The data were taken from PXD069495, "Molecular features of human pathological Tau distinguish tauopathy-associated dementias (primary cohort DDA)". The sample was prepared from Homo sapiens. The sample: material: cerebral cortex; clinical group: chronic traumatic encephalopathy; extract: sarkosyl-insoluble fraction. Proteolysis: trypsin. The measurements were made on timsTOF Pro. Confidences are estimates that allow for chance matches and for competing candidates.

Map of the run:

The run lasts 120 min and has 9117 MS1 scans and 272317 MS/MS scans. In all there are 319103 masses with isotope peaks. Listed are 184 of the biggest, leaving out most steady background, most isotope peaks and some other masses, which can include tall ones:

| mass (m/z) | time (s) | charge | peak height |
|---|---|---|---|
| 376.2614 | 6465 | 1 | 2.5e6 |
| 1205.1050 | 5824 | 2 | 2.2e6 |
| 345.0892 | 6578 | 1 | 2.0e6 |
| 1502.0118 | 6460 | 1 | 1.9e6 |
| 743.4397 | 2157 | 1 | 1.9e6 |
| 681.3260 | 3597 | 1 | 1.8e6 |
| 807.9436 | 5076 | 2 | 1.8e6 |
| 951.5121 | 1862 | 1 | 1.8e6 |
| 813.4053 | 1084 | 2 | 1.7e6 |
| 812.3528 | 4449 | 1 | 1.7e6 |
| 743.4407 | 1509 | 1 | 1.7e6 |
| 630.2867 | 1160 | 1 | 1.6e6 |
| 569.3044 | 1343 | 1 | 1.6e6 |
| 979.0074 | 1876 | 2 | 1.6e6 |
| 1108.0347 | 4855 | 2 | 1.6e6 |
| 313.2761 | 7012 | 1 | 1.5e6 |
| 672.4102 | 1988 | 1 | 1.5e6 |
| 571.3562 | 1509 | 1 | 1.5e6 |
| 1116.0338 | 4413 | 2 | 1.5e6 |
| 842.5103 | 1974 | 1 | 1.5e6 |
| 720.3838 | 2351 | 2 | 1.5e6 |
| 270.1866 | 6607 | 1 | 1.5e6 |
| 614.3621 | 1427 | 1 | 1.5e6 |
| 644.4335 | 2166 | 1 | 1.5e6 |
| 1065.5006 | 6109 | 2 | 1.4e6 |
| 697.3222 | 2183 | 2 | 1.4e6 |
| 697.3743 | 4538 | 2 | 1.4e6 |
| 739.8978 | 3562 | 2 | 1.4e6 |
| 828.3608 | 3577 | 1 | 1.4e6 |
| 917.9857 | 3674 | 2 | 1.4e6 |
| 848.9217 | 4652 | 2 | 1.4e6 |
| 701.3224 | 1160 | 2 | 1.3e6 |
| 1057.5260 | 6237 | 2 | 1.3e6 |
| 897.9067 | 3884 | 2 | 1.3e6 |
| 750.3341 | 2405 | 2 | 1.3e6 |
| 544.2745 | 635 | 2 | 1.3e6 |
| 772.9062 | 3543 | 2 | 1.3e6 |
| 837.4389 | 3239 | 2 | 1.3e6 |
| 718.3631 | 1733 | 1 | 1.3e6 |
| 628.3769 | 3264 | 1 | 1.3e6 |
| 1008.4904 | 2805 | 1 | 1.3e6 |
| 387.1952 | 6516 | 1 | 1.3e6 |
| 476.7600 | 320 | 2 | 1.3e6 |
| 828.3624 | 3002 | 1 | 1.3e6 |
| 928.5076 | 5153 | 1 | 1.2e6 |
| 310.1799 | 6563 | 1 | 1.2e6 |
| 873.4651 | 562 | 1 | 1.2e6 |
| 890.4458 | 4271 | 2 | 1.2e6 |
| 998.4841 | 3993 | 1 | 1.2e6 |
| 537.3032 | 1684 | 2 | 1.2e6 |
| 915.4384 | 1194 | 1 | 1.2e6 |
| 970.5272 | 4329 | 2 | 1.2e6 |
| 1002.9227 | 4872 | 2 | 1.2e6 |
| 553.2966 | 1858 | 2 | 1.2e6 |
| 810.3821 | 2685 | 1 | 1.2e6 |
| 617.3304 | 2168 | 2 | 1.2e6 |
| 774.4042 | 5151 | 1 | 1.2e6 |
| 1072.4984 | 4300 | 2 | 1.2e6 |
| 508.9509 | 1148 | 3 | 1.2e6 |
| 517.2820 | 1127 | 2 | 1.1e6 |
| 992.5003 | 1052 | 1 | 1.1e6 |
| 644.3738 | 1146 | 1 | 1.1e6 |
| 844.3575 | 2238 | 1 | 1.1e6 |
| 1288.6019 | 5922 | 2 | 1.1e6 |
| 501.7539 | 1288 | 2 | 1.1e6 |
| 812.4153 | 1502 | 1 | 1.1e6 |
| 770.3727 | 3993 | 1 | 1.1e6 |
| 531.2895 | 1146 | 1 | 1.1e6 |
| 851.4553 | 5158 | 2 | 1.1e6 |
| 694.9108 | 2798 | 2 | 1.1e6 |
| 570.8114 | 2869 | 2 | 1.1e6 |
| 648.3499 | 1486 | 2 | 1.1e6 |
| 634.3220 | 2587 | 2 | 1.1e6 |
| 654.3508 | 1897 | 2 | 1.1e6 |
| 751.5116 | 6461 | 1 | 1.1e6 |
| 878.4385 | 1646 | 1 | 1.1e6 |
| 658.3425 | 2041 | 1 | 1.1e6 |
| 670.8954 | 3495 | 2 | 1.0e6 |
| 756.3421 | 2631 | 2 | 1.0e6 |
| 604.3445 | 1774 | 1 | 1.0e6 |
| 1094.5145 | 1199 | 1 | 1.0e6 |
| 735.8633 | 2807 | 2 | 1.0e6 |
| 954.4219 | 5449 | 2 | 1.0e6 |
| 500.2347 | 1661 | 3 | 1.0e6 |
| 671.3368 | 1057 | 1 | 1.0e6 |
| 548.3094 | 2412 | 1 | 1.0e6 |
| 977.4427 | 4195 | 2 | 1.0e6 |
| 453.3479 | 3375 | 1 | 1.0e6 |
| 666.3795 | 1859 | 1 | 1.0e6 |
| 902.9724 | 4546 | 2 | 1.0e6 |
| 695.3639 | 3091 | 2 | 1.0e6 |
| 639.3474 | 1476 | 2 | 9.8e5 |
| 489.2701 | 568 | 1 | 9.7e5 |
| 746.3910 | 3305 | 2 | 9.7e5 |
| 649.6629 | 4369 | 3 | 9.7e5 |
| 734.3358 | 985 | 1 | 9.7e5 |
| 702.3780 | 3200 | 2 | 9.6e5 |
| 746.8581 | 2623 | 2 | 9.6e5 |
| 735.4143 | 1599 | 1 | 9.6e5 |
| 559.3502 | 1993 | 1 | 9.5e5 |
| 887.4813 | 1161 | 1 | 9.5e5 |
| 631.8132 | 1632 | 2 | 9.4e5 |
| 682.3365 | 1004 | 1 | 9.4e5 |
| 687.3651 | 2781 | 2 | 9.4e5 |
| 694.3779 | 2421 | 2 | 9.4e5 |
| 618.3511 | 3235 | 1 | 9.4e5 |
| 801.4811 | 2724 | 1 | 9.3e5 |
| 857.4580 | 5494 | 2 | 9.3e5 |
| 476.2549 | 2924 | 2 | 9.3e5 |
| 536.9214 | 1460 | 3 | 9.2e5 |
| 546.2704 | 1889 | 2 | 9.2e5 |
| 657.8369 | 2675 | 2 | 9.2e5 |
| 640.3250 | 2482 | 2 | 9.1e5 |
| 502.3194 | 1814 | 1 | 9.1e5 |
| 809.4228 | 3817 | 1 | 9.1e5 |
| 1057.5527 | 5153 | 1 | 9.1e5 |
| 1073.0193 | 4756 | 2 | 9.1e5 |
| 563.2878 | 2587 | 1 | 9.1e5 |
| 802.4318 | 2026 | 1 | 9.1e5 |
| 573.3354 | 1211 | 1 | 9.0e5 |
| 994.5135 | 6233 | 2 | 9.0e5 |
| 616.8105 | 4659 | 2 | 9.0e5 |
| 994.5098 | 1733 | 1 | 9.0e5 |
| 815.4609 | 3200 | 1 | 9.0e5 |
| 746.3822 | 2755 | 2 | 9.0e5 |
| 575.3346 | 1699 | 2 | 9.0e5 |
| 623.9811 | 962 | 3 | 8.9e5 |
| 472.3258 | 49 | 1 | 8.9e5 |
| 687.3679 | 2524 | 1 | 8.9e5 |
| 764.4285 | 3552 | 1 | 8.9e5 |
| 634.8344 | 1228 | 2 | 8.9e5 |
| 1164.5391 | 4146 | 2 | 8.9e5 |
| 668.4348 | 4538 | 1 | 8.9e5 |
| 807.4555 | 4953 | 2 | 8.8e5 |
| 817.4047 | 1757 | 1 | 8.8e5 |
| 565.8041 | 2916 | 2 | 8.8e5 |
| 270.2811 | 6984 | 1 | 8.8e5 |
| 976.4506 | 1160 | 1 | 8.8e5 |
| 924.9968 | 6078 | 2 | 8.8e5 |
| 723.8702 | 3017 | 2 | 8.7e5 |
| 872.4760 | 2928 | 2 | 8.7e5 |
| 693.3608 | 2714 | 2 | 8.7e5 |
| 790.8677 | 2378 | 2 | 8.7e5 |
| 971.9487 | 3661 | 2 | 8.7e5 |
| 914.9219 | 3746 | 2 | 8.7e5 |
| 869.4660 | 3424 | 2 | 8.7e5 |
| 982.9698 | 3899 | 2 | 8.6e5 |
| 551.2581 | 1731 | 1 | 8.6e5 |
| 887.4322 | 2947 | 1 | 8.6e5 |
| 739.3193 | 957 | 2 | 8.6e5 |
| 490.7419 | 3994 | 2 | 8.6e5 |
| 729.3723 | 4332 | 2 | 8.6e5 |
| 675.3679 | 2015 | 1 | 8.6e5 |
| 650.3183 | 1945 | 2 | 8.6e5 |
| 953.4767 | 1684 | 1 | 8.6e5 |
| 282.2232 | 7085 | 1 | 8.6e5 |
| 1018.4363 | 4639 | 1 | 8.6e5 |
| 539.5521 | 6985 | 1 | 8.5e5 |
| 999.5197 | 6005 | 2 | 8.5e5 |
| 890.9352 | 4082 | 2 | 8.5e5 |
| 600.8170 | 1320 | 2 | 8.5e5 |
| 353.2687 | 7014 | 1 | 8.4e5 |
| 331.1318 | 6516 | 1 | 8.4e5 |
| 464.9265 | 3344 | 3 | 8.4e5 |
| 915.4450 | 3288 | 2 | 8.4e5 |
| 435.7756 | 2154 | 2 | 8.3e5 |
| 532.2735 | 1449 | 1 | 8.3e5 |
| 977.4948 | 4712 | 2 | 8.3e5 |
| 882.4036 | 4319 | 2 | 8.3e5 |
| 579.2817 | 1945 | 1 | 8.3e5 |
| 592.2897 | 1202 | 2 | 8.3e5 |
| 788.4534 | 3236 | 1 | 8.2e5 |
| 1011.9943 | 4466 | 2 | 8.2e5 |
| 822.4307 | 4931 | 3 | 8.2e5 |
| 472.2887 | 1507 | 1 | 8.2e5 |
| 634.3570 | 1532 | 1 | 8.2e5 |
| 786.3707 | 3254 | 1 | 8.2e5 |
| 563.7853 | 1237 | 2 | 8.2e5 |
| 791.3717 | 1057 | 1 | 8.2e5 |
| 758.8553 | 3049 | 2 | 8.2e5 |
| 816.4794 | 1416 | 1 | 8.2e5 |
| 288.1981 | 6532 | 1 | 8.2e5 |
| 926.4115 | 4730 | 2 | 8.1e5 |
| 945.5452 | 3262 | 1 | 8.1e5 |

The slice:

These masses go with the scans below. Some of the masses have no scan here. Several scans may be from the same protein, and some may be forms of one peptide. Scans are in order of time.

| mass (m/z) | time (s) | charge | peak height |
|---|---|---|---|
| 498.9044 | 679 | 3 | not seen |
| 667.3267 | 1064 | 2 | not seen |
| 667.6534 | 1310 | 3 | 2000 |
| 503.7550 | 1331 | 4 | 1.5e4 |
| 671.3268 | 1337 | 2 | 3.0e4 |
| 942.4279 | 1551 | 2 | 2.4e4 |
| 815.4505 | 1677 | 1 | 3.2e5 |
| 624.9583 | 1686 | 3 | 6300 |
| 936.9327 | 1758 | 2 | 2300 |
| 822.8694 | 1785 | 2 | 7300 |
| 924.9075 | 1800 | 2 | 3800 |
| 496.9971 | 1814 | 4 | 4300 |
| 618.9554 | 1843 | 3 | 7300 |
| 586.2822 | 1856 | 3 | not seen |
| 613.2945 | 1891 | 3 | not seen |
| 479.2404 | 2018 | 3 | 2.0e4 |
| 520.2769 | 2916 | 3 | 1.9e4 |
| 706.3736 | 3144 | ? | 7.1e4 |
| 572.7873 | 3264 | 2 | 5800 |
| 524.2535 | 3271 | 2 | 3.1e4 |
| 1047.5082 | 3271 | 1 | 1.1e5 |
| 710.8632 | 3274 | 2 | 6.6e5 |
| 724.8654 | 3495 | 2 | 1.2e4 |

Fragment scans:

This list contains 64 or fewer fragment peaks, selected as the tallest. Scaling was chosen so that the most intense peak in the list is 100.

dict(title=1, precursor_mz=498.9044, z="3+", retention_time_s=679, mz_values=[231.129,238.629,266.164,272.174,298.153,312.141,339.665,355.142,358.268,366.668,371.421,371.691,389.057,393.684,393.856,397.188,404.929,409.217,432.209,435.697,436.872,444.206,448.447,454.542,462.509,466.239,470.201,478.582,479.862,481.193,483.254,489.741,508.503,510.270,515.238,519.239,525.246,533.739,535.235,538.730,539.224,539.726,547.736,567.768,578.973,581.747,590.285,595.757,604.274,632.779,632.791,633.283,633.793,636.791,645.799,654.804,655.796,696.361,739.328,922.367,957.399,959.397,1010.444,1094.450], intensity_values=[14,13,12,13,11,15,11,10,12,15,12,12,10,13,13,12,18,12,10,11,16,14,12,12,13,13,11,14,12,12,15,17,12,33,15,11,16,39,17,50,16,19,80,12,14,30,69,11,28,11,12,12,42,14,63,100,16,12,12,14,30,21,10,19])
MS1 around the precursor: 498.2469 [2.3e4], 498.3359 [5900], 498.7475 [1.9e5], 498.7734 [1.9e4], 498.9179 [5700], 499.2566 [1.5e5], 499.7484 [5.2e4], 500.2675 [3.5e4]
Ion assignments: 696.361 -> y(7); 266.164 -> b(2) +KH; 435.697 -> b(7) 2+; 957.399 -> b(8) +S; 1094.450 -> b(9) +H; 547.736 -> b(9) 2+; 604.274 -> b(10) 2+ +L; 654.804 -> b(11) 2+ +T; 470.201 -> b(8)-H2O 2+; 538.730 -> b(9)-H2O 2+; 539.224 -> b(9)-NH3 2+; 595.757 -> b(10)-NH3 2+; 645.799 -> b(11)-H2O 2+; 409.217 -> internal ASHL; 539.726 -> b(9)-NH3 2+ iso1
Peptide call: KHNNC(+71.04)MASHLTPA, probability 0.98
From: Creatine kinase U-type, mitochondrial (CKMT1A, P12532)

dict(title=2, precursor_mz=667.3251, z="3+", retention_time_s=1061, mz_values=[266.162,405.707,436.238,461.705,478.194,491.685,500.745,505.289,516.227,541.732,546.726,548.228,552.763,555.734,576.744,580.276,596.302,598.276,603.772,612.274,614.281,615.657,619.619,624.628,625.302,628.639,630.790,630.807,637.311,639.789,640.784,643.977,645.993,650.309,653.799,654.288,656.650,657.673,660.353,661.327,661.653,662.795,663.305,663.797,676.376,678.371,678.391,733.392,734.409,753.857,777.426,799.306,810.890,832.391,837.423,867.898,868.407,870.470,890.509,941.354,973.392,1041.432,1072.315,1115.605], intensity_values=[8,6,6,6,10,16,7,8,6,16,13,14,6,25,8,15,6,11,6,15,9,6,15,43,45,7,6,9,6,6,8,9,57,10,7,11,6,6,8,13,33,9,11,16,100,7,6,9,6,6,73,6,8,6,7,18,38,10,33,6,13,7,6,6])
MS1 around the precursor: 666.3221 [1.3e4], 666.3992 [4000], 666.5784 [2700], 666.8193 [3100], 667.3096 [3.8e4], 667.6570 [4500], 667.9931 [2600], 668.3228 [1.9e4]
Ion assignments: 676.376 -> y(6); 777.426 -> y(7) +T; 890.509 -> y(8) +L; 753.857 -> y(13) 2+; 810.890 -> y(14) 2+ +N; 867.898 -> y(15) 2+ +N; 624.628 -> y(16) 3+ +H; 266.162 -> b(2) +KH; 973.392 -> b(8); 555.734 -> b(9) 2+ +H; 612.274 -> b(10) 2+ +L; 662.795 -> b(11) 2+ +T; 505.289 -> y(9)-H2O 2+; 478.194 -> b(8)-H2O 2+; 546.726 -> b(9)-H2O 2+; 603.772 -> b(10)-NH3 2+; 653.799 -> b(11)-H2O 2+; 654.288 -> b(11)-NH3 2+; 645.993 -> precursor-CH4SO 3+; 661.327 -> precursor-H2O 3+; 661.653 -> precursor-NH3 3+; 868.407 -> y(15) 2+ iso1
Peptide call: KHNNC(+71.04)M(+15.99)ASHLTPAVYAR, probability 0.90
From: Creatine kinase U-type, mitochondrial (CKMT1A, P12532)

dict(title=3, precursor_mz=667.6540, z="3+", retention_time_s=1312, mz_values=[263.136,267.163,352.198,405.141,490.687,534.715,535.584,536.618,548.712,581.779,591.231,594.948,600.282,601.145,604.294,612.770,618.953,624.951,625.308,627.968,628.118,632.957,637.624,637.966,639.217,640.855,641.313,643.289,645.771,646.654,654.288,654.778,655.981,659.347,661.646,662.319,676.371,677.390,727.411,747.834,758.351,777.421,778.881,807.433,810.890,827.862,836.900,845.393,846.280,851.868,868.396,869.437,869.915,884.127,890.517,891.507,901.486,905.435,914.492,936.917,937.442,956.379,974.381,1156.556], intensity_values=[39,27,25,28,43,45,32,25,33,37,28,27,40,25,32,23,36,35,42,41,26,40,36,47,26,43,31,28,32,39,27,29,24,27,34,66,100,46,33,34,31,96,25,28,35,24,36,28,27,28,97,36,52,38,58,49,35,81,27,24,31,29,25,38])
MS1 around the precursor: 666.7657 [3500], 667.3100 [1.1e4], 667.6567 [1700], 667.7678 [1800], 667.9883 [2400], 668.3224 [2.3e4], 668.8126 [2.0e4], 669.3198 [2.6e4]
Relative to scan 2, this peptide measures about 0.99 Da heavier. The peaks in common include scan 2's y(6), y(7), y(8) and y(14) 2+. Shifted by that mass, divided by the ion's charge: that scan's b(8) to 974.381, b(10) 2+ to 612.770, y(15) 2+ to 868.396, y(16) 3+ to 624.951.
Ion assignments: 676.371 -> y(6); 777.421 -> y(7) +T; 890.517 -> y(8) +L; 810.890 -> y(14) 2+; 868.396 -> y(15) 2+ +N(+0.98); 936.917 -> y(16) 2+ +H; 624.951 -> y(16) 3+; 974.381 -> b(8); 612.770 -> b(10) 2+ +HL; 659.347 -> y(6)-NH3; 778.881 -> y(14)-CH4SO 2+; 956.379 -> b(8)-H2O; 654.288 -> b(11)-H2O 2+; 654.778 -> b(11)-NH3 2+; 661.646 -> precursor-H2O 3+; 352.198 -> internal HLT
Peptide call: KHN(+0.98)NC(+71.04)M(+15.99)ASHLTPAVYAR, probability 0.60; alternatively KHNN(+0.98)C(+71.04)M(+15.99)ASHLTPAVYAR, probability 0.20
The site of the modification is ambiguous.
From: Creatine kinase U-type, mitochondrial (CKMT1A, P12532)

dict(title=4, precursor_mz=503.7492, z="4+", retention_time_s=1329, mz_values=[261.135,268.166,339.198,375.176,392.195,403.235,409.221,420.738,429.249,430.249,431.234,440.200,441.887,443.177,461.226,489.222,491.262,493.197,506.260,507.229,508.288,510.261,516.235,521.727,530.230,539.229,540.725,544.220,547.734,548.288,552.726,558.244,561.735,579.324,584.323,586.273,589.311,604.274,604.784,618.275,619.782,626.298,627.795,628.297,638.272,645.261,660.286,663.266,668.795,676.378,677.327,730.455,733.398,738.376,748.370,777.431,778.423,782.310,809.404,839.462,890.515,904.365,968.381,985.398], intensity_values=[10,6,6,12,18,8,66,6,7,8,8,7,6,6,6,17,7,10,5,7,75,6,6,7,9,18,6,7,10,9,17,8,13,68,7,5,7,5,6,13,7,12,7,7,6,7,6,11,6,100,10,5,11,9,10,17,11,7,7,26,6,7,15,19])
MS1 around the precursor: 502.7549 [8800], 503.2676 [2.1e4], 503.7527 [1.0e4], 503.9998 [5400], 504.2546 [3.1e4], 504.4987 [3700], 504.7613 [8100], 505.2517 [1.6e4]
Ion assignments: 409.221 -> y(3) +YAR; 508.288 -> y(4) +V; 579.324 -> y(5) +A; 676.378 -> y(6) +P; 777.431 -> y(7) +T; 890.515 -> y(8) +L; 985.398 -> b(8); 493.197 -> b(8) 2+; 561.735 -> b(9) 2+ +H; 618.275 -> b(10) 2+ +L; 668.795 -> b(11) 2+ +T; 392.195 -> y(3)-NH3; 491.262 -> y(4)-NH3; 584.323 -> y(11)-H2O 2+; 968.381 -> b(8)-NH3; 552.726 -> b(9)-H2O 2+; 660.286 -> b(11)-NH3 2+; 268.166 -> internal PAV
Peptide call: (+27.99)-KHNNC(+71.04)MASHLTPAVYAR, probability 0.20; alternatively KHNNC(+71.04)MAS(+27.99)HLTPAVYAR, probability 0.10
The site of the modification is ambiguous.
From: Creatine kinase U-type, mitochondrial (CKMT1A, P12532), if the peptide is right

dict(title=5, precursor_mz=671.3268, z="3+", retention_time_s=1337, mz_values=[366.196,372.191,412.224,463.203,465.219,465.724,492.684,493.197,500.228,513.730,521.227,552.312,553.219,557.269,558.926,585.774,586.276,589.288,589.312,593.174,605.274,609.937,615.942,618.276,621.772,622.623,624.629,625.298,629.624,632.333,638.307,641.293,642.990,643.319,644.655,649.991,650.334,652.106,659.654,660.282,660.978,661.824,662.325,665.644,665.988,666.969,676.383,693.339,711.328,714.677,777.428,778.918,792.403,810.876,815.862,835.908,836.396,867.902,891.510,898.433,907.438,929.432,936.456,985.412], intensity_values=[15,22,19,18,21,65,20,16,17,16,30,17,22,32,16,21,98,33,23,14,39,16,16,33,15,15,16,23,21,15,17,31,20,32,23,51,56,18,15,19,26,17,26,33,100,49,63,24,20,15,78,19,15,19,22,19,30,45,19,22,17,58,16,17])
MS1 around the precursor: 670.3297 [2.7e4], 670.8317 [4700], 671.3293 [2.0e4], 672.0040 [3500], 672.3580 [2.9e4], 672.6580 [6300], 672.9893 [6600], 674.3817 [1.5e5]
Ion assignments: -
Peptide call: unidentified

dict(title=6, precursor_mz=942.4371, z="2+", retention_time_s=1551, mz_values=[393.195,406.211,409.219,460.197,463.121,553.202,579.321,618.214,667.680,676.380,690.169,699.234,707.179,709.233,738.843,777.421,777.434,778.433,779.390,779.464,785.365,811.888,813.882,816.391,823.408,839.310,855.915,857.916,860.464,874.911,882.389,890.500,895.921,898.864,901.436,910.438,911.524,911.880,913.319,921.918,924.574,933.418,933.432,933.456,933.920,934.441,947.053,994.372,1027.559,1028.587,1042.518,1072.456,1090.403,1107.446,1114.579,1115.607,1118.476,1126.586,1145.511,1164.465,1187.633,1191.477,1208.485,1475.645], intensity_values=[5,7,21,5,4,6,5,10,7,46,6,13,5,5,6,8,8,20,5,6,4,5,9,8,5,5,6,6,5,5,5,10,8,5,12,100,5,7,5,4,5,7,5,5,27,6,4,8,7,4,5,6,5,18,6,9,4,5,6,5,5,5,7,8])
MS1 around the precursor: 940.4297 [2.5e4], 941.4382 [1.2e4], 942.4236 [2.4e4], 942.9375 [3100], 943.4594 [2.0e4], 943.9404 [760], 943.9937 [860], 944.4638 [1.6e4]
Relative to scan 2, the neutral mass is about 116.09 Da lighter. Recurring here: scan 2's y(6), y(7) and y(8).
Ion assignments: 409.219 -> y(3) +YAR; 579.321 -> y(5) +AV; 676.380 -> y(6) +P; 777.421 -> y(7) +T; 890.500 -> y(8) +L; 1027.559 -> y(9) +H; 1114.579 -> y(10) +S; 699.234 -> b(5); 994.372 -> b(8) +ASH; 1107.446 -> b(9) +L; 1208.485 -> b(10) +T; 1475.645 -> b(13) +PAV; 1090.403 -> b(9)-NH3; 1191.477 -> b(10)-NH3; 933.432 -> precursor-H2O 2+; 933.920 -> precursor-NH3 2+
Peptide call: (+27.99)-HNNC(+71.04)MASHLTPAVYAR, probability 0.65
From: Creatine kinase U-type, mitochondrial (CKMT1A, P12532), if the peptide is right

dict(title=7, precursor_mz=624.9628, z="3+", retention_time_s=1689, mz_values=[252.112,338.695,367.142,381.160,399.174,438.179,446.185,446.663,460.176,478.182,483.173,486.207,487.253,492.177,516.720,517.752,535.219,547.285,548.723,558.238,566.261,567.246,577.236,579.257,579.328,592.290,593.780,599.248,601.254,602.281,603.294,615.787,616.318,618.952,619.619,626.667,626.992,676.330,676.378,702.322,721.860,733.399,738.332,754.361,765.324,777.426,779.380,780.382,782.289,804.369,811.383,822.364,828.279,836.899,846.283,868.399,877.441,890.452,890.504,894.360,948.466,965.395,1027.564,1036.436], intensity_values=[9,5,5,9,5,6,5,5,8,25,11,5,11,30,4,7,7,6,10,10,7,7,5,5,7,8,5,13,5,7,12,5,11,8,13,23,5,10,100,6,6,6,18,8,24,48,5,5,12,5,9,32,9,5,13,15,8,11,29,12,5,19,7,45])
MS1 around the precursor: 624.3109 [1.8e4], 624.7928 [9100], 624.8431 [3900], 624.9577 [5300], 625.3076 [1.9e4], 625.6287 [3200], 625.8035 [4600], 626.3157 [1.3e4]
Compared with scan 2, the neutral mass is about 127.09 Da lighter. The peaks in common include that scan's y(6), y(7) and y(8). Moved by the same mass, divided by the ion's charge: scan 2's b(9) 2+ to 492.177 (b(8) 2+ here), b(10) 2+ to 548.723 (b(9) 2+ here), b(11) 2+ to 599.248 (b(10) 2+ here).
Ion assignments: 579.328 -> y(5); 676.378 -> y(6) +P; 338.695 -> y(6) 2+; 777.426 -> y(7) +T; 890.504 -> y(8) +L; 1027.564 -> y(9) +H; 811.383 -> y(14) 2+; 868.399 -> y(15) 2+ +N; 252.112 -> b(2) +HN; 367.142 -> b(3) +N(+0.98); 846.283 -> b(7); 492.177 -> b(8) 2+ +H; 548.723 -> b(9) 2+ +L; 599.248 -> b(10) 2+ +T; 779.380 -> y(14)-CH4SO 2+; 782.289 -> b(7)-CH4SO; 828.279 -> b(7)-H2O; 483.173 -> b(8)-H2O 2+; 618.952 -> precursor-H2O 3+
Peptide call: HNN(+0.98)C(+71.04)M(+15.99)ASHLTPAVYAR, probability 0.80
From: Creatine kinase U-type, mitochondrial (CKMT1A, P12532), if the peptide is right

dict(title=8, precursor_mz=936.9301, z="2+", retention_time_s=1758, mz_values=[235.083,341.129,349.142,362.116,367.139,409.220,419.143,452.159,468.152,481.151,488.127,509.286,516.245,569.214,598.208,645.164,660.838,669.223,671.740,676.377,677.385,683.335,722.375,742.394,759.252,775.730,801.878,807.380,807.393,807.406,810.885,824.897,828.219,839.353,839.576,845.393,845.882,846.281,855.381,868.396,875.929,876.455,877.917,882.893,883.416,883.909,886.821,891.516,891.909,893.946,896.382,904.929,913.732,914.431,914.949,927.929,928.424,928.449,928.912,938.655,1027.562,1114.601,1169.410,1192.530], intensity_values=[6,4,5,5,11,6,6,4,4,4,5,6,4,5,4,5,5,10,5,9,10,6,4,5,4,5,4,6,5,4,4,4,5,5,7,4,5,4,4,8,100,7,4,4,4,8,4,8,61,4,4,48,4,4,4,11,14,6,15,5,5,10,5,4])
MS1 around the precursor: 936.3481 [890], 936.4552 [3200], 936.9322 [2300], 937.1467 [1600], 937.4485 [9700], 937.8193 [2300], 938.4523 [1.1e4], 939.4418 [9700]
Against scan 2, the neutral mass is about 127.11 Da lighter. Recurring here: scan 2's y(6) and y(14) 2+. Moved by the same mass: scan 2's b(8) to 846.281 (b(7) here).
Ion assignments: 409.220 -> y(3) +YAR; 676.377 -> y(6) +PAV; 1027.562 -> y(9) +HLT; 1114.601 -> y(10) +S; 810.885 -> y(14) 2+; 868.396 -> y(15) 2+ +N(+0.98); 367.139 -> b(3) +HN(+0.98)N; 759.252 -> b(6) +C(+71.04)M(+15.99)A; 846.281 -> b(7) +S; 801.878 -> y(14)-H2O 2+; 235.083 -> b(2)-H2O; 904.929 -> precursor-CH4SO 2+; 927.929 -> precursor-H2O 2+; 928.424 -> precursor-NH3 2+
Peptide call: HN(+0.98)NC(+71.04)M(+15.99)ASHLTPAVYAR, probability 0.50; alternatively HNN(+0.98)C(+71.04)M(+15.99)ASHLTPAVYAR, probability 0.05
The site of the modification is ambiguous.
From: Creatine kinase U-type, mitochondrial (CKMT1A, P12532), if the peptide is right

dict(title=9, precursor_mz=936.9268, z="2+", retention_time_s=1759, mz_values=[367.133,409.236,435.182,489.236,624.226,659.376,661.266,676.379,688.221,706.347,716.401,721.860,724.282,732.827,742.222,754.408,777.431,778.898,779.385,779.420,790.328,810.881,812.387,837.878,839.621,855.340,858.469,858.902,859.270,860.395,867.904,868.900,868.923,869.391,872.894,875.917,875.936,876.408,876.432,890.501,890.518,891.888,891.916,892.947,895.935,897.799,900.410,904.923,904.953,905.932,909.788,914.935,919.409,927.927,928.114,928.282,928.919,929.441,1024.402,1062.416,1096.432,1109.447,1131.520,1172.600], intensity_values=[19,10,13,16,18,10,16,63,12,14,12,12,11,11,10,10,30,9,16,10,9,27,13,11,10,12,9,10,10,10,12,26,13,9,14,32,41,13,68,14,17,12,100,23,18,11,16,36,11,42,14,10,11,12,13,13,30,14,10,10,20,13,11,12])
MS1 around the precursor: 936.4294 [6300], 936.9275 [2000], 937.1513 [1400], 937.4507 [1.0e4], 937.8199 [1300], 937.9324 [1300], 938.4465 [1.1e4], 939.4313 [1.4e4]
Compared with scan 2, this peptide measures about 127.11 Da lighter. Recurring here: scan 2's y(6), y(7), y(8) and y(14) 2+.
Ion assignments: 676.379 -> y(6); 777.431 -> y(7) +T; 890.501 -> y(8) +L; 810.881 -> y(14) 2+; 367.133 -> b(3) +HN(+0.98)N; 688.221 -> b(5) +C(+71.04)M(+15.99); 1096.432 -> b(9); 732.827 -> b(13) 2+; 742.222 -> b(6)-NH3; 927.927 -> precursor-H2O 2+
Peptide call: HN(+0.98)NC(+71.04)M(+15.99)ASHLTPAVYAR, probability 0.60
From: Creatine kinase U-type, mitochondrial (CKMT1A, P12532), if the peptide is right

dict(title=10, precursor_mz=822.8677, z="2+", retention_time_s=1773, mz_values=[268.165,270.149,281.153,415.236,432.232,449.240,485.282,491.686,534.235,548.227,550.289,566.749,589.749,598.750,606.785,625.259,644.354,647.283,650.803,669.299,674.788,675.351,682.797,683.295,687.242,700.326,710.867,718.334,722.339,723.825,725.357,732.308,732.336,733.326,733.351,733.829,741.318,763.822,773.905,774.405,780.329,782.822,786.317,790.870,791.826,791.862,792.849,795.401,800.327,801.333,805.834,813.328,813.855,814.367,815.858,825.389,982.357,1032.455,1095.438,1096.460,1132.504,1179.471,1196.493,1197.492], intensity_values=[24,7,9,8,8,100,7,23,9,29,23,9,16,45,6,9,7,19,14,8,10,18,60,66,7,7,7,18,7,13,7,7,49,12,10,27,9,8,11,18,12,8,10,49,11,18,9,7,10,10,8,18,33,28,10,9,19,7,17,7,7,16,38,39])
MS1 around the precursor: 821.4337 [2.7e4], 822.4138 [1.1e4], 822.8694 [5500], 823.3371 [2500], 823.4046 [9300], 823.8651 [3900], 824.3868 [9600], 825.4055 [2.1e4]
Ion assignments: 281.153 -> y(2) +VY; 449.240 -> y(4) +PA; 550.289 -> y(5) +T; 687.242 -> b(5); 982.357 -> b(8) +ASH; 491.686 -> b(8) 2+; 1095.438 -> b(9) +L; 548.227 -> b(9) 2+; 1196.493 -> b(10) +T; 598.750 -> b(10) 2+; 647.283 -> b(11) 2+ +P; 682.797 -> b(12) 2+ +A; 732.336 -> b(13) 2+ +V; 1132.504 -> b(10)-CH4SO; 1179.471 -> b(10)-NH3; 589.749 -> b(10)-H2O 2+; 723.825 -> b(13)-NH3 2+; 790.870 -> precursor-CH4SO 2+; 813.855 -> precursor-H2O 2+; 814.367 -> precursor-NH3 2+; 268.165 -> internal PAV; 683.295 -> b(12) 2+ iso1; 1197.492 -> b(10) iso1
Peptide call: HNNC(+71.04)M(+15.99)ASHLTPAVY, probability 0.98
From: Creatine kinase U-type, mitochondrial (CKMT1A, P12532)

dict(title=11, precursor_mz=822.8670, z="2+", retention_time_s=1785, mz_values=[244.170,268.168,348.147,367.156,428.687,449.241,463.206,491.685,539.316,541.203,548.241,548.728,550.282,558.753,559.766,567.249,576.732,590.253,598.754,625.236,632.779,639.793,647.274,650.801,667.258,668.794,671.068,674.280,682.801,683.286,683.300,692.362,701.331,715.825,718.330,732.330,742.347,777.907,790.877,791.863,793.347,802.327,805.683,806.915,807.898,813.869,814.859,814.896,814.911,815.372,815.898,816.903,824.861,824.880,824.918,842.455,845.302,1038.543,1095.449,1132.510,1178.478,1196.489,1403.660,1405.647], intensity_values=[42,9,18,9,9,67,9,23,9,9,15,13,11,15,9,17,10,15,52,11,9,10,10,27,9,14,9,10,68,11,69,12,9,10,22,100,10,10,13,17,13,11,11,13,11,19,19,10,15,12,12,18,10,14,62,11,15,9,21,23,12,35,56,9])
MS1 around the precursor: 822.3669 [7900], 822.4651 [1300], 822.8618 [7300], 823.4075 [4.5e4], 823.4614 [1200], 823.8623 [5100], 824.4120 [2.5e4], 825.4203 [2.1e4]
The same precursor as scan 10 and at about the same time. The peaks in common include scan 10's b(9), b(10), b(10) 2+, b(11) 2+, b(12) 2+, b(13) 2+, y(4) and y(5).
Ion assignments: 449.241 -> y(4); 550.282 -> y(5) +T; 845.302 -> b(7); 491.685 -> b(8) 2+ +H; 1095.449 -> b(9) +L; 1196.489 -> b(10) +T; 598.754 -> b(10) 2+; 647.274 -> b(11) 2+ +P; 682.801 -> b(12) 2+ +A; 732.330 -> b(13) 2+ +V; 348.147 -> b(3)-H2O; 1178.478 -> b(10)-H2O; 674.280 -> b(12)-NH3 2+; 813.869 -> precursor-H2O 2+; 268.168 -> internal PAV; 683.300 -> b(12) 2+ iso1
Peptide call: HNNC(+71.04)M(+15.99)ASHLTPAVY, probability 0.99
From: Creatine kinase U-type, mitochondrial (CKMT1A, P12532)

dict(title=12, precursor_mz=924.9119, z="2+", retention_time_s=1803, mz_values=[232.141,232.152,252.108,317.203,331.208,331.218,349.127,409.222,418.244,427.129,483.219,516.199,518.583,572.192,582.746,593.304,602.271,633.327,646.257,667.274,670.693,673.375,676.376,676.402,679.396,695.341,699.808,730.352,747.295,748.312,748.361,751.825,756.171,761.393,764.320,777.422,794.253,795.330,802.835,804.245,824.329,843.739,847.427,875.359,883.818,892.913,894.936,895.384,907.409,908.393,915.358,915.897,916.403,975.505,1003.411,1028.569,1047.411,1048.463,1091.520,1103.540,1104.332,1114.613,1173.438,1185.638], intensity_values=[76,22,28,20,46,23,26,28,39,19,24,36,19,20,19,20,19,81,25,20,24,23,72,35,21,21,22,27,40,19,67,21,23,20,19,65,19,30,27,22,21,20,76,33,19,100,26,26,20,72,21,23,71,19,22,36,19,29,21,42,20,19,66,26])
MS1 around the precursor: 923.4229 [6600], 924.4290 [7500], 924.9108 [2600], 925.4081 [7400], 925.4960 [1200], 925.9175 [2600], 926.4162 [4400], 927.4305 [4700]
Ion assignments: 409.222 -> y(3) +YAR; 676.376 -> y(6) +PAV; 777.422 -> y(7) +T; 1114.613 -> y(10) +SHL; 1185.638 -> y(11) +A; 252.108 -> b(2) +HN; 1173.438 -> b(10); 349.127 -> b(3)-NH3; 804.245 -> b(7)-H2O; 892.913 -> precursor-CH4SO 2+; 915.897 -> precursor-H2O 2+; 916.403 -> precursor-NH3 2+
Peptide call: HNNC(+47.98)M(+15.99)ASHLTPAVYAR, probability 0.40
From: Creatine kinase U-type, mitochondrial (CKMT1A, P12532), if the peptide is right

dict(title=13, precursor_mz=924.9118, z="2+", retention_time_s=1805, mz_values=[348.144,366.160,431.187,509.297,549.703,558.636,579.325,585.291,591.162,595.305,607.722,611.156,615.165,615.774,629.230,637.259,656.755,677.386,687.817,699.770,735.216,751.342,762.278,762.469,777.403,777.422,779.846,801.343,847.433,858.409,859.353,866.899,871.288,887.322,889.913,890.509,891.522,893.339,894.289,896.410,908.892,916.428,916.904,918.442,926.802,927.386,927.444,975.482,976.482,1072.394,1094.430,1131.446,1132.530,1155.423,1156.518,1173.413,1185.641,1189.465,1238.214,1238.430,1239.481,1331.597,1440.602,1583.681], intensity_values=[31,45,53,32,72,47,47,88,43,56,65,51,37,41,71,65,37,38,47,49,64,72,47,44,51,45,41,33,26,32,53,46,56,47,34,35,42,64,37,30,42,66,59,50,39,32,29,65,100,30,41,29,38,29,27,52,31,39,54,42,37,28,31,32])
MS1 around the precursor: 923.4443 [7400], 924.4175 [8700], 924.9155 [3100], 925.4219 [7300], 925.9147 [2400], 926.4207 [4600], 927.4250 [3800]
Ion assignments: 579.325 -> y(5); 777.422 -> y(7) +TP; 890.509 -> y(8) +L; 1185.641 -> y(11) +ASH; 735.216 -> b(6); 1072.394 -> b(9) +SHL; 1440.602 -> b(13); 348.144 -> b(3)-H2O; 1155.423 -> b(10)-H2O
Peptide call: HNNC(+47.98)M(+15.99)ASHLTPAVYAR, probability 0.40
From: Creatine kinase U-type, mitochondrial (CKMT1A, P12532), if the peptide is right

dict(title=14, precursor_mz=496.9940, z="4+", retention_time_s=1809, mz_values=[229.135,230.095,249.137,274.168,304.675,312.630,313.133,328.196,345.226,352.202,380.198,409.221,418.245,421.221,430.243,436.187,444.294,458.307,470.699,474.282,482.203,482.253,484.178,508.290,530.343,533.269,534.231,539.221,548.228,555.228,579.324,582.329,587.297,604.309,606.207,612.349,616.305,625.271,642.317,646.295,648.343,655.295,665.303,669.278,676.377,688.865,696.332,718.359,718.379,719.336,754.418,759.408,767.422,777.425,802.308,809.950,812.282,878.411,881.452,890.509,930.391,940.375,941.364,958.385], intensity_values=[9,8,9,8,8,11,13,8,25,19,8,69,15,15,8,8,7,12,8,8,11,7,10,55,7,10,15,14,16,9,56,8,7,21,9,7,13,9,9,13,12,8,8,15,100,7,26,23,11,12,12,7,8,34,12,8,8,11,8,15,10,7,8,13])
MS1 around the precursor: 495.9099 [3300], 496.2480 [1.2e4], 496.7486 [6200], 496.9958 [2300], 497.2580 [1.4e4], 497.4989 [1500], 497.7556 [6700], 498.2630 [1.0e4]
Compared with scan 2, the neutral mass is about 15.01 Da lighter. Shared peaks include scan 2's y(6), y(7) and y(8). Shifted by that mass, divided by the ion's charge: that scan's b(8) to 958.385, b(9) 2+ to 548.228, b(11) 2+ to 655.295.
Ion assignments: 409.221 -> y(3) +YAR; 508.290 -> y(4) +V; 579.324 -> y(5) +A; 676.377 -> y(6) +P; 777.425 -> y(7) +T; 890.509 -> y(8) +L; 380.198 -> b(3) +KHN; 669.278 -> b(5) +N(+0.98)C(+71.04); 436.187 -> b(7) 2+ +MA; 958.385 -> b(8) +S; 548.228 -> b(9) 2+ +H; 655.295 -> b(11) 2+ +LT; 759.408 -> y(7)-H2O; 249.137 -> b(2)-NH3; 940.375 -> b(8)-H2O; 941.364 -> b(8)-NH3; 470.699 -> b(8)-H2O 2+; 539.221 -> b(9)-H2O 2+; 646.295 -> b(11)-H2O 2+; 930.391 -> a(8)
Peptide call: KHNN(+0.98)C(+71.04)MASHLTPAVYAR, probability 0.60; alternatively KHN(+0.98)NC(+71.04)MASHLTPAVYAR, probability 0.35
The site of the modification is ambiguous.
From: Creatine kinase U-type, mitochondrial (CKMT1A, P12532)

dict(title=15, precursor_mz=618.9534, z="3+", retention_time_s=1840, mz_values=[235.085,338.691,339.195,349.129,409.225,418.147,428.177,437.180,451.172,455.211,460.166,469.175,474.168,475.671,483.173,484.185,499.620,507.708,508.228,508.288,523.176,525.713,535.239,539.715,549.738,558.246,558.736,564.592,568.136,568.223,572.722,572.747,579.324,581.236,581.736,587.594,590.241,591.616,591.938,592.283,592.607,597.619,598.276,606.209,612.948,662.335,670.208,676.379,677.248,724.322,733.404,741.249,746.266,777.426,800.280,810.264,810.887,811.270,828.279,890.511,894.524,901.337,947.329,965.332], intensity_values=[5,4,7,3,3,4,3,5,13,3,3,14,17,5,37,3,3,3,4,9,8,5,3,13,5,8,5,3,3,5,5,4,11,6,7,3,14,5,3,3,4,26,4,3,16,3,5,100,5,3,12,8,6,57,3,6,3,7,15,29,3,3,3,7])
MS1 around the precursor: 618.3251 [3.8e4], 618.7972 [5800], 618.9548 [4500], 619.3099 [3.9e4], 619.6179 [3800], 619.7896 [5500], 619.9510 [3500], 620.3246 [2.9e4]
Against scan 2, the neutral mass is about 145.12 Da lighter. Recurring here: scan 2's y(6), y(7), y(8) and y(14) 2+. Shifted by that mass, divided by the ion's charge: that scan's b(8) to 828.279 (b(7) here), b(9) 2+ to 483.173 (b(8) 2+ here), b(10) 2+ to 539.715 (b(9) 2+ here), b(11) 2+ to 590.241 (b(10) 2+ here).
Ion assignments: 409.225 -> y(3) +YAR; 508.288 -> y(4) +V; 579.324 -> y(5) +A; 676.379 -> y(6) +P; 338.691 -> y(6) 2+; 777.426 -> y(7) +T; 890.511 -> y(8) +L; 810.887 -> y(14) 2+; 235.085 -> b(2) +HN(-17.03); 349.129 -> b(3) +N; 523.176 -> b(4) +C(+71.04); 670.208 -> b(5) +M(+15.99); 741.249 -> b(6) +A; 828.279 -> b(7) +S; 965.332 -> b(8) +H; 483.173 -> b(8) 2+; 539.715 -> b(9) 2+ +L; 590.241 -> b(10) 2+ +T; 606.209 -> b(5)-CH4SO; 677.248 -> b(6)-CH4SO; 810.264 -> b(7)-H2O; 901.337 -> b(8)-CH4SO; 947.329 -> b(8)-H2O; 474.168 -> b(8)-H2O 2+; 581.236 -> b(10)-H2O 2+; 800.280 -> a(7); 597.619 -> precursor-CH4SO 3+; 612.948 -> precursor-H2O 3+; 581.736 -> b(10)-H2O 2+ iso1
Peptide call: HN(-17.03)NC(+71.04)M(+15.99)ASHLTPAVYAR, probability 0.70
From: Creatine kinase U-type, mitochondrial (CKMT1A, P12532), if the peptide is right

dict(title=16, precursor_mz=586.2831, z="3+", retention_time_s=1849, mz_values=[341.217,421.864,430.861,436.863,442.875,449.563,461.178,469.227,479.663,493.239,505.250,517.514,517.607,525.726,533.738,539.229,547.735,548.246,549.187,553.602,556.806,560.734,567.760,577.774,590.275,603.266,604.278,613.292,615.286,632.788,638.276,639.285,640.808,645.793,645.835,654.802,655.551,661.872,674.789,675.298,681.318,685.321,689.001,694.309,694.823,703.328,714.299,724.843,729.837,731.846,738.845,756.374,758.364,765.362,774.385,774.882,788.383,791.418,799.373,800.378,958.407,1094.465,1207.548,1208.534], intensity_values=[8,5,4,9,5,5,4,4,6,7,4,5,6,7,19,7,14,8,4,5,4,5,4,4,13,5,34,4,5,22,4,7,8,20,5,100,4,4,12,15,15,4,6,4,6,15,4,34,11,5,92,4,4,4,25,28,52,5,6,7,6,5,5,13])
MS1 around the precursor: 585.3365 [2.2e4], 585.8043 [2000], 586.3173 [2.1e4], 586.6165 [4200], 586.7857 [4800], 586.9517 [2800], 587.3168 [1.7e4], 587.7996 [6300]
Compared with scan 1, the neutral mass is about 262.14 Da heavier. Shared peaks include scan 1's b(9), b(9) 2+, b(10) 2+ and b(11) 2+.
Ion assignments: 1094.465 -> b(9); 547.735 -> b(9) 2+; 1207.548 -> b(10) +L; 604.278 -> b(10) 2+; 654.802 -> b(11) 2+ +T; 703.328 -> b(12) 2+ +P; 738.845 -> b(13) 2+ +A; 788.383 -> b(14) 2+ +V; 645.793 -> b(11)-H2O 2+; 729.837 -> b(13)-H2O 2+
Peptide call: KHNNC(+71.04)MASHLTPAVY, probability 0.75
From: Creatine kinase U-type, mitochondrial (CKMT1A, P12532), if the peptide is right

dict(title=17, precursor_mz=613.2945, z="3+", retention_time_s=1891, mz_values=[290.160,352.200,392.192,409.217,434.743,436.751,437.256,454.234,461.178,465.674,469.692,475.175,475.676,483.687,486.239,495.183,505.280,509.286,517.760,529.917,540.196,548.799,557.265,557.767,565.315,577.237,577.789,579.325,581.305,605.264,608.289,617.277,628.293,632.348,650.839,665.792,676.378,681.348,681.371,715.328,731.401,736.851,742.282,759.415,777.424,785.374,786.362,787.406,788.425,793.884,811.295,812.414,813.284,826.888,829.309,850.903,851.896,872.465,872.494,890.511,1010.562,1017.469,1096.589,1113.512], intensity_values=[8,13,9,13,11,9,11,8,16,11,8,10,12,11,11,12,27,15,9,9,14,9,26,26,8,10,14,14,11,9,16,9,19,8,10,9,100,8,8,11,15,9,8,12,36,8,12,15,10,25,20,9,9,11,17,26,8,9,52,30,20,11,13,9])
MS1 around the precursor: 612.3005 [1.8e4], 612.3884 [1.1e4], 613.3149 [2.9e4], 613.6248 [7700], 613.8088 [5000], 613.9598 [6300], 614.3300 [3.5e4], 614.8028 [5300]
Ion assignments: 409.217 -> y(3) +YAR; 579.325 -> y(5) +AV; 676.378 -> y(6) +P; 759.415 -> y(7) +T(-18.01); 872.494 -> y(8) +L; 436.751 -> y(8) 2+; 505.280 -> y(9) 2+ +H; 1096.589 -> y(10) +S; 548.799 -> y(10) 2+; 736.851 -> y(13) 2+ +C(+71.04)MA; 793.884 -> y(14) 2+ +N; 850.903 -> y(15) 2+ +N; 540.196 -> b(4); 742.282 -> b(6) +MA; 829.309 -> b(7) +S; 483.687 -> b(8) 2+ +H; 665.792 -> b(12) 2+; 715.328 -> b(13) 2+ +V; 392.192 -> y(3)-NH3; 785.374 -> y(14)-NH3 2+; 811.295 -> b(7)-H2O; 475.175 -> b(8)-NH3 2+; 475.676 -> b(8)-NH3 2+ iso1
Peptide call: HNNC(+71.04)MASHLT(-18.01)PAVYAR, probability 0.75
From: Creatine kinase U-type, mitochondrial (CKMT1A, P12532), if the peptide is right

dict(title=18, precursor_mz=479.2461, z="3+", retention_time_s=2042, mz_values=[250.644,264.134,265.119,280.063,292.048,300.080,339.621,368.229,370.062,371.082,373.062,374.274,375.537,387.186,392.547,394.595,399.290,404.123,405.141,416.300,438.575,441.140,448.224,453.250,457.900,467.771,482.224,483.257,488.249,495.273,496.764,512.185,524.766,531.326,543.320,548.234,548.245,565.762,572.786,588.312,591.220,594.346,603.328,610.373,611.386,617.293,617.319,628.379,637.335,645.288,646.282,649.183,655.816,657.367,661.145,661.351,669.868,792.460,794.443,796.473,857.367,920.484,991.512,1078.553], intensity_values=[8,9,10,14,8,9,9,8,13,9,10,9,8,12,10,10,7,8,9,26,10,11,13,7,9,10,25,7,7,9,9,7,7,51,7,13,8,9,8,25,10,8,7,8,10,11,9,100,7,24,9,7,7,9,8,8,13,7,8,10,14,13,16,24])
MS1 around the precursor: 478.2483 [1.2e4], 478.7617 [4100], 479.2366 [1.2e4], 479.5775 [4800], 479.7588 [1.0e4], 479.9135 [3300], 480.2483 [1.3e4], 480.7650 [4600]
Ion assignments: 416.300 -> y(3) +LRK; 531.326 -> y(4) +D; 628.379 -> y(5) +P; 920.484 -> y(7) +EY; 1078.553 -> y(9) +SA; 588.312 -> y(10) 2+ +P; 645.288 -> b(6); 610.373 -> y(5)-H2O; 617.293 -> a(6); 482.224 -> internal PPSAE; 548.234 -> internal PSAEY
Peptide call: YPPSAEYPDLRK, probability 0.99
From: Creatine kinase U-type, mitochondrial (CKMT1A, P12532)

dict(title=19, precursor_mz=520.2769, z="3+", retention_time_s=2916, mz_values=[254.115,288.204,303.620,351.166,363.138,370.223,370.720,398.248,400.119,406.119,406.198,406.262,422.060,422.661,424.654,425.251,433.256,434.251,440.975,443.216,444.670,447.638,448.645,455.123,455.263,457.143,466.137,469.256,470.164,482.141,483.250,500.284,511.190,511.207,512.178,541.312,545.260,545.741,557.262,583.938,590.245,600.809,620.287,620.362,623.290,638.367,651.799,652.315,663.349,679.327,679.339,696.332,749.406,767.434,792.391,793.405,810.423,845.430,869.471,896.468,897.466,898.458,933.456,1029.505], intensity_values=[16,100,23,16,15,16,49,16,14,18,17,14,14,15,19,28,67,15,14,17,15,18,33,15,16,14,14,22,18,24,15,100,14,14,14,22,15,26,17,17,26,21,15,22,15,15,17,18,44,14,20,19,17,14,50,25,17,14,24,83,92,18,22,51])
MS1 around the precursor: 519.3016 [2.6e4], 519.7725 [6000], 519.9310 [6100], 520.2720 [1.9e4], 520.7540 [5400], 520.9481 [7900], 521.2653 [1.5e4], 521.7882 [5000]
Ion assignments: 288.204 -> y(2) +LR; 500.284 -> y(4) +PD; 663.349 -> y(5) +Y; 792.391 -> y(6) +E; 1029.505 -> y(9) +PS(-18.01)A; 433.256 -> b(3) +RLY; 896.468 -> b(8); 749.406 -> b(7)-H2O; 897.466 -> b(8) iso1
Peptide call: RLYPPS(-18.01)AEYPDLR, probability 0.80
From: Creatine kinase U-type, mitochondrial (CKMT1A, P12532), if the peptide is right

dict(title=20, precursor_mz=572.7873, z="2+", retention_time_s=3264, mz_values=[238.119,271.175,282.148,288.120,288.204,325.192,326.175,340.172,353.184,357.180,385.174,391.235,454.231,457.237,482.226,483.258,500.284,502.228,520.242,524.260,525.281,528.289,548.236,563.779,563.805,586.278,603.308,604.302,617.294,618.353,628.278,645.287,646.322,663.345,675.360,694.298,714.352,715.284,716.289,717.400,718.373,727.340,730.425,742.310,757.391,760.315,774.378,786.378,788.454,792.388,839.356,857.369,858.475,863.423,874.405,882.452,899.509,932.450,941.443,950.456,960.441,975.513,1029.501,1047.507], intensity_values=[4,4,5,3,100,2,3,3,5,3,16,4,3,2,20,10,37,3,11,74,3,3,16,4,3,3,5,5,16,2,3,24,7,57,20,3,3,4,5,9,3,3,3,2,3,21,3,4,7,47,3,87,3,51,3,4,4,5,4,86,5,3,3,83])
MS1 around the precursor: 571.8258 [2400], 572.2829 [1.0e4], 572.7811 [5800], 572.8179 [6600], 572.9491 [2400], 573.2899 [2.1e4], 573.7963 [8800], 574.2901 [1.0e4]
Ion assignments: 288.204 -> y(2) +LR; 500.284 -> y(4) +PD; 663.345 -> y(5) +Y; 792.388 -> y(6) +E; 863.423 -> y(7) +A; 950.456 -> y(8) +S; 1047.507 -> y(9) +P; 524.260 -> y(9) 2+; 282.148 -> b(3) +PPS; 353.184 -> b(4) +A; 482.226 -> b(5) +E; 645.287 -> b(6) +Y; 857.369 -> b(8) +PD; 271.175 -> y(2)-NH3; 483.258 -> y(4)-NH3; 646.322 -> y(5)-NH3; 774.378 -> y(6)-H2O; 932.450 -> y(8)-H2O; 1029.501 -> y(9)-H2O; 839.356 -> b(8)-H2O; 454.231 -> a(5); 617.294 -> a(6); 563.779 -> precursor-H2O 2+; 288.120 -> internal SAE; 385.174 -> internal PSAE; 548.236 -> internal PSAEY
Peptide call: PPSAEYPDLR, probability 0.99
From: Creatine kinase U-type, mitochondrial (CKMT1A, P12532)

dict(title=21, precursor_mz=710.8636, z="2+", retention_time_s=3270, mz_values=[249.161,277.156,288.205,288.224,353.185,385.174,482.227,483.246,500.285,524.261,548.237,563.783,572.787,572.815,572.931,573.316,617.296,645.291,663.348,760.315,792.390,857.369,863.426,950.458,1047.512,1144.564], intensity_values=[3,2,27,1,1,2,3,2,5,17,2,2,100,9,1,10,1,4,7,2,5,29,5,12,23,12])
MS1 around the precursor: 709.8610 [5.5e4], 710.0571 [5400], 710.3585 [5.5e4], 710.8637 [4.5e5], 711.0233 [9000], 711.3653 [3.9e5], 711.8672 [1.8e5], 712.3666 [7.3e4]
Against scan 20, this peptide measures about 276.15 Da heavier. Recurring here: scan 20's y(2), y(4), y(5), y(6), y(7), y(8), y(9) and y(9) 2+.
Ion assignments: 288.205 -> y(2) +LR; 500.285 -> y(4) +PD; 663.348 -> y(5) +Y; 792.390 -> y(6) +E; 863.426 -> y(7) +A; 950.458 -> y(8) +S; 1047.512 -> y(9) +P; 524.261 -> y(9) 2+; 1144.564 -> y(10) +P; 572.787 -> y(10) 2+; 277.156 -> b(2) +LY; 563.783 -> y(10)-H2O 2+; 249.161 -> a(2); 353.185 -> internal PPSA; 385.174 -> internal PSAE; 482.227 -> internal PPSAE; 548.237 -> internal PSAEY; 645.291 -> internal PPSAEY
Peptide call: LYPPSAEYPDLR, probability 0.99
From: Creatine kinase U-type, mitochondrial (CKMT1A, P12532)

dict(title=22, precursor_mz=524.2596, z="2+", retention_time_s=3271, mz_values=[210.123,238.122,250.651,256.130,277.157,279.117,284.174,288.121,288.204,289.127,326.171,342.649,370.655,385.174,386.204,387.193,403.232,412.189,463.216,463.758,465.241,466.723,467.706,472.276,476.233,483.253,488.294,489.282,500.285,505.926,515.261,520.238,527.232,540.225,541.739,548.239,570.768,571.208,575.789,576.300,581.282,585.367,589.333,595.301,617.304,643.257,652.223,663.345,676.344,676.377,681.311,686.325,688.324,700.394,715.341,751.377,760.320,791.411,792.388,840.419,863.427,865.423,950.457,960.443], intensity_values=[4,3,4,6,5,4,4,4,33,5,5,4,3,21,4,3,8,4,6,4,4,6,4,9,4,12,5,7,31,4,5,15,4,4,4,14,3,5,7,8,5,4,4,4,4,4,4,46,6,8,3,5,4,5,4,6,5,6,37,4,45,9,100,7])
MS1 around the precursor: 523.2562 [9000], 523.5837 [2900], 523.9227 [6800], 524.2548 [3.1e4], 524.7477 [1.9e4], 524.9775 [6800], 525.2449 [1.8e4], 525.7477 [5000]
Compared with scan 20, the neutral mass is about 97.06 Da lighter. The peaks in common include that scan's y(2), y(4), y(5), y(6), y(7) and y(8). Moved by the same mass: scan 20's b(4) to 256.130 (b(3) here), b(5) to 385.174 (b(4) here), b(6) to 548.239 (b(5) here), b(8) to 760.320 (b(7) here).
Ion assignments: 288.204 -> y(2) +LR; 403.232 -> y(3) +D; 500.285 -> y(4) +P; 663.345 -> y(5) +Y; 792.388 -> y(6) +E; 863.427 -> y(7) +A; 950.457 -> y(8) +S; 256.130 -> b(3) +PSA; 385.174 -> b(4) +E; 548.239 -> b(5) +Y; 760.320 -> b(7) +PD; 386.204 -> y(3)-NH3; 483.253 -> y(4)-NH3; 466.723 -> y(8)-H2O 2+; 238.122 -> b(3)-H2O; 515.261 -> precursor-H2O 2+; 288.121 -> internal SAE; 326.171 -> internal PDL
Peptide call: PSAEYPDLR, probability 0.99
From: Creatine kinase U-type, mitochondrial (CKMT1A, P12532)

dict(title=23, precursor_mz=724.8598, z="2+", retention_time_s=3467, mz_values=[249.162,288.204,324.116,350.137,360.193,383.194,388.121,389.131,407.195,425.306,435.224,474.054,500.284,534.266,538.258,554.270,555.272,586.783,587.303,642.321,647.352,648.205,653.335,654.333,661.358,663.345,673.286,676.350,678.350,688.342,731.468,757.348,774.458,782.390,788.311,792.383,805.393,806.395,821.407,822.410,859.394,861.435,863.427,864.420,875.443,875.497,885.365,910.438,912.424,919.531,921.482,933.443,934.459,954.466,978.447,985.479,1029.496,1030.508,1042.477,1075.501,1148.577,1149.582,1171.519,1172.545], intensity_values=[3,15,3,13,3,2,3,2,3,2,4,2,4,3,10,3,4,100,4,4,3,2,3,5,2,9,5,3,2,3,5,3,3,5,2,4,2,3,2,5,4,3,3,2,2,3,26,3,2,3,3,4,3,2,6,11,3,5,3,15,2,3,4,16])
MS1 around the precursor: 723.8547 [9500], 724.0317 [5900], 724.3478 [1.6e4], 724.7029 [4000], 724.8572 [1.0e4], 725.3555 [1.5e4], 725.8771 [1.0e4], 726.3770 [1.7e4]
Against scan 21, this peptide measures about 27.99 Da heavier. Shared peaks include that scan's y(2), y(4), y(5), y(6) and y(7). Shifted by that mass, divided by the ion's charge: scan 21's y(8) to 978.447, y(9) to 1075.501, y(9) 2+ to 538.258, y(10) to 1172.545, y(10) 2+ to 586.783.
Ion assignments: 288.204 -> y(2) +LR; 500.284 -> y(4) +PD; 663.345 -> y(5) +Y; 792.383 -> y(6) +E; 863.427 -> y(7) +A; 978.447 -> y(8) +S(+27.99); 1075.501 -> y(9) +P; 538.258 -> y(9) 2+; 1172.545 -> y(10) +P; 586.783 -> y(10) 2+; 249.162 -> a(2); 673.286 -> internal PPS(+27.99)AEY
Peptide call: LYPPS(+27.99)AEYPDLR, probability 0.90
From: Creatine kinase U-type, mitochondrial (CKMT1A, P12532)

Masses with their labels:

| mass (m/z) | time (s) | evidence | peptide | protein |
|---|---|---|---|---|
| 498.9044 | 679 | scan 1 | KHNNC(+71.04)MASHLTPA | CKMT1A |
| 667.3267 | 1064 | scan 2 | KHNNC(+71.04)M(+15.99)ASHLTPAVYAR | CKMT1A |
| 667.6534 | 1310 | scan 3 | KHN(+0.98)NC(+71.04)M(+15.99)ASHLTPAVYAR (site uncertain) | CKMT1A |
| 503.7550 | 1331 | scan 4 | (+27.99)-KHNNC(+71.04)MASHLTPAVYAR (only a guess) | CKMT1A, if the peptide is right |
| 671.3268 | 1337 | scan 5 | not assigned | - |
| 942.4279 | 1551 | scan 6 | (+27.99)-HNNC(+71.04)MASHLTPAVYAR (uncertain) | CKMT1A, if the peptide is right |
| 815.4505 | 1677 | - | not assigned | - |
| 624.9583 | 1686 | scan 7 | HNN(+0.98)C(+71.04)M(+15.99)ASHLTPAVYAR (uncertain) | CKMT1A, if the peptide is right |
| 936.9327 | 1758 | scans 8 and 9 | HN(+0.98)NC(+71.04)M(+15.99)ASHLTPAVYAR (uncertain) | CKMT1A, if the peptide is right |
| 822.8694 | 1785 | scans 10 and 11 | HNNC(+71.04)M(+15.99)ASHLTPAVY | CKMT1A |
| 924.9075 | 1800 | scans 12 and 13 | HNNC(+47.98)M(+15.99)ASHLTPAVYAR (only a guess) | CKMT1A, if the peptide is right |
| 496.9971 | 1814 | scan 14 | KHNN(+0.98)C(+71.04)MASHLTPAVYAR (site uncertain) | CKMT1A |
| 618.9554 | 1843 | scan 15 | HN(-17.03)NC(+71.04)M(+15.99)ASHLTPAVYAR (uncertain) | CKMT1A, if the peptide is right |
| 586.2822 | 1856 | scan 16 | KHNNC(+71.04)MASHLTPAVY (uncertain) | CKMT1A, if the peptide is right |
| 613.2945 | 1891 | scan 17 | HNNC(+71.04)MASHLT(-18.01)PAVYAR (uncertain) | CKMT1A, if the peptide is right |
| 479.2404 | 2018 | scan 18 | YPPSAEYPDLRK | CKMT1A |
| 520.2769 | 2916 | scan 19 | RLYPPS(-18.01)AEYPDLR (uncertain) | CKMT1A, if the peptide is right |
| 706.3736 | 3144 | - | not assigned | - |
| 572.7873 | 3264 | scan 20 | PPSAEYPDLR | CKMT1A |
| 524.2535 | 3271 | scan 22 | PSAEYPDLR | CKMT1A |
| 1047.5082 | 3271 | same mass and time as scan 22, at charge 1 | PSAEYPDLR | CKMT1A |
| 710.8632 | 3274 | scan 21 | LYPPSAEYPDLR | CKMT1A |
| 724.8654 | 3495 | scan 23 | LYPPS(+27.99)AEYPDLR | CKMT1A |

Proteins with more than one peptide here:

- Scans 1, 2, 3, 10, 11, 14, 18, 20, 21, 22 and 23: 7 peptides of Creatine kinase U-type, mitochondrial (CKMT1A, P12532). These scans cover residues 46-74 of its 417 residues. Scans 4, 6, 7, 8, 9, 12, 13, 15, 16, 17 and 19 may belong here too.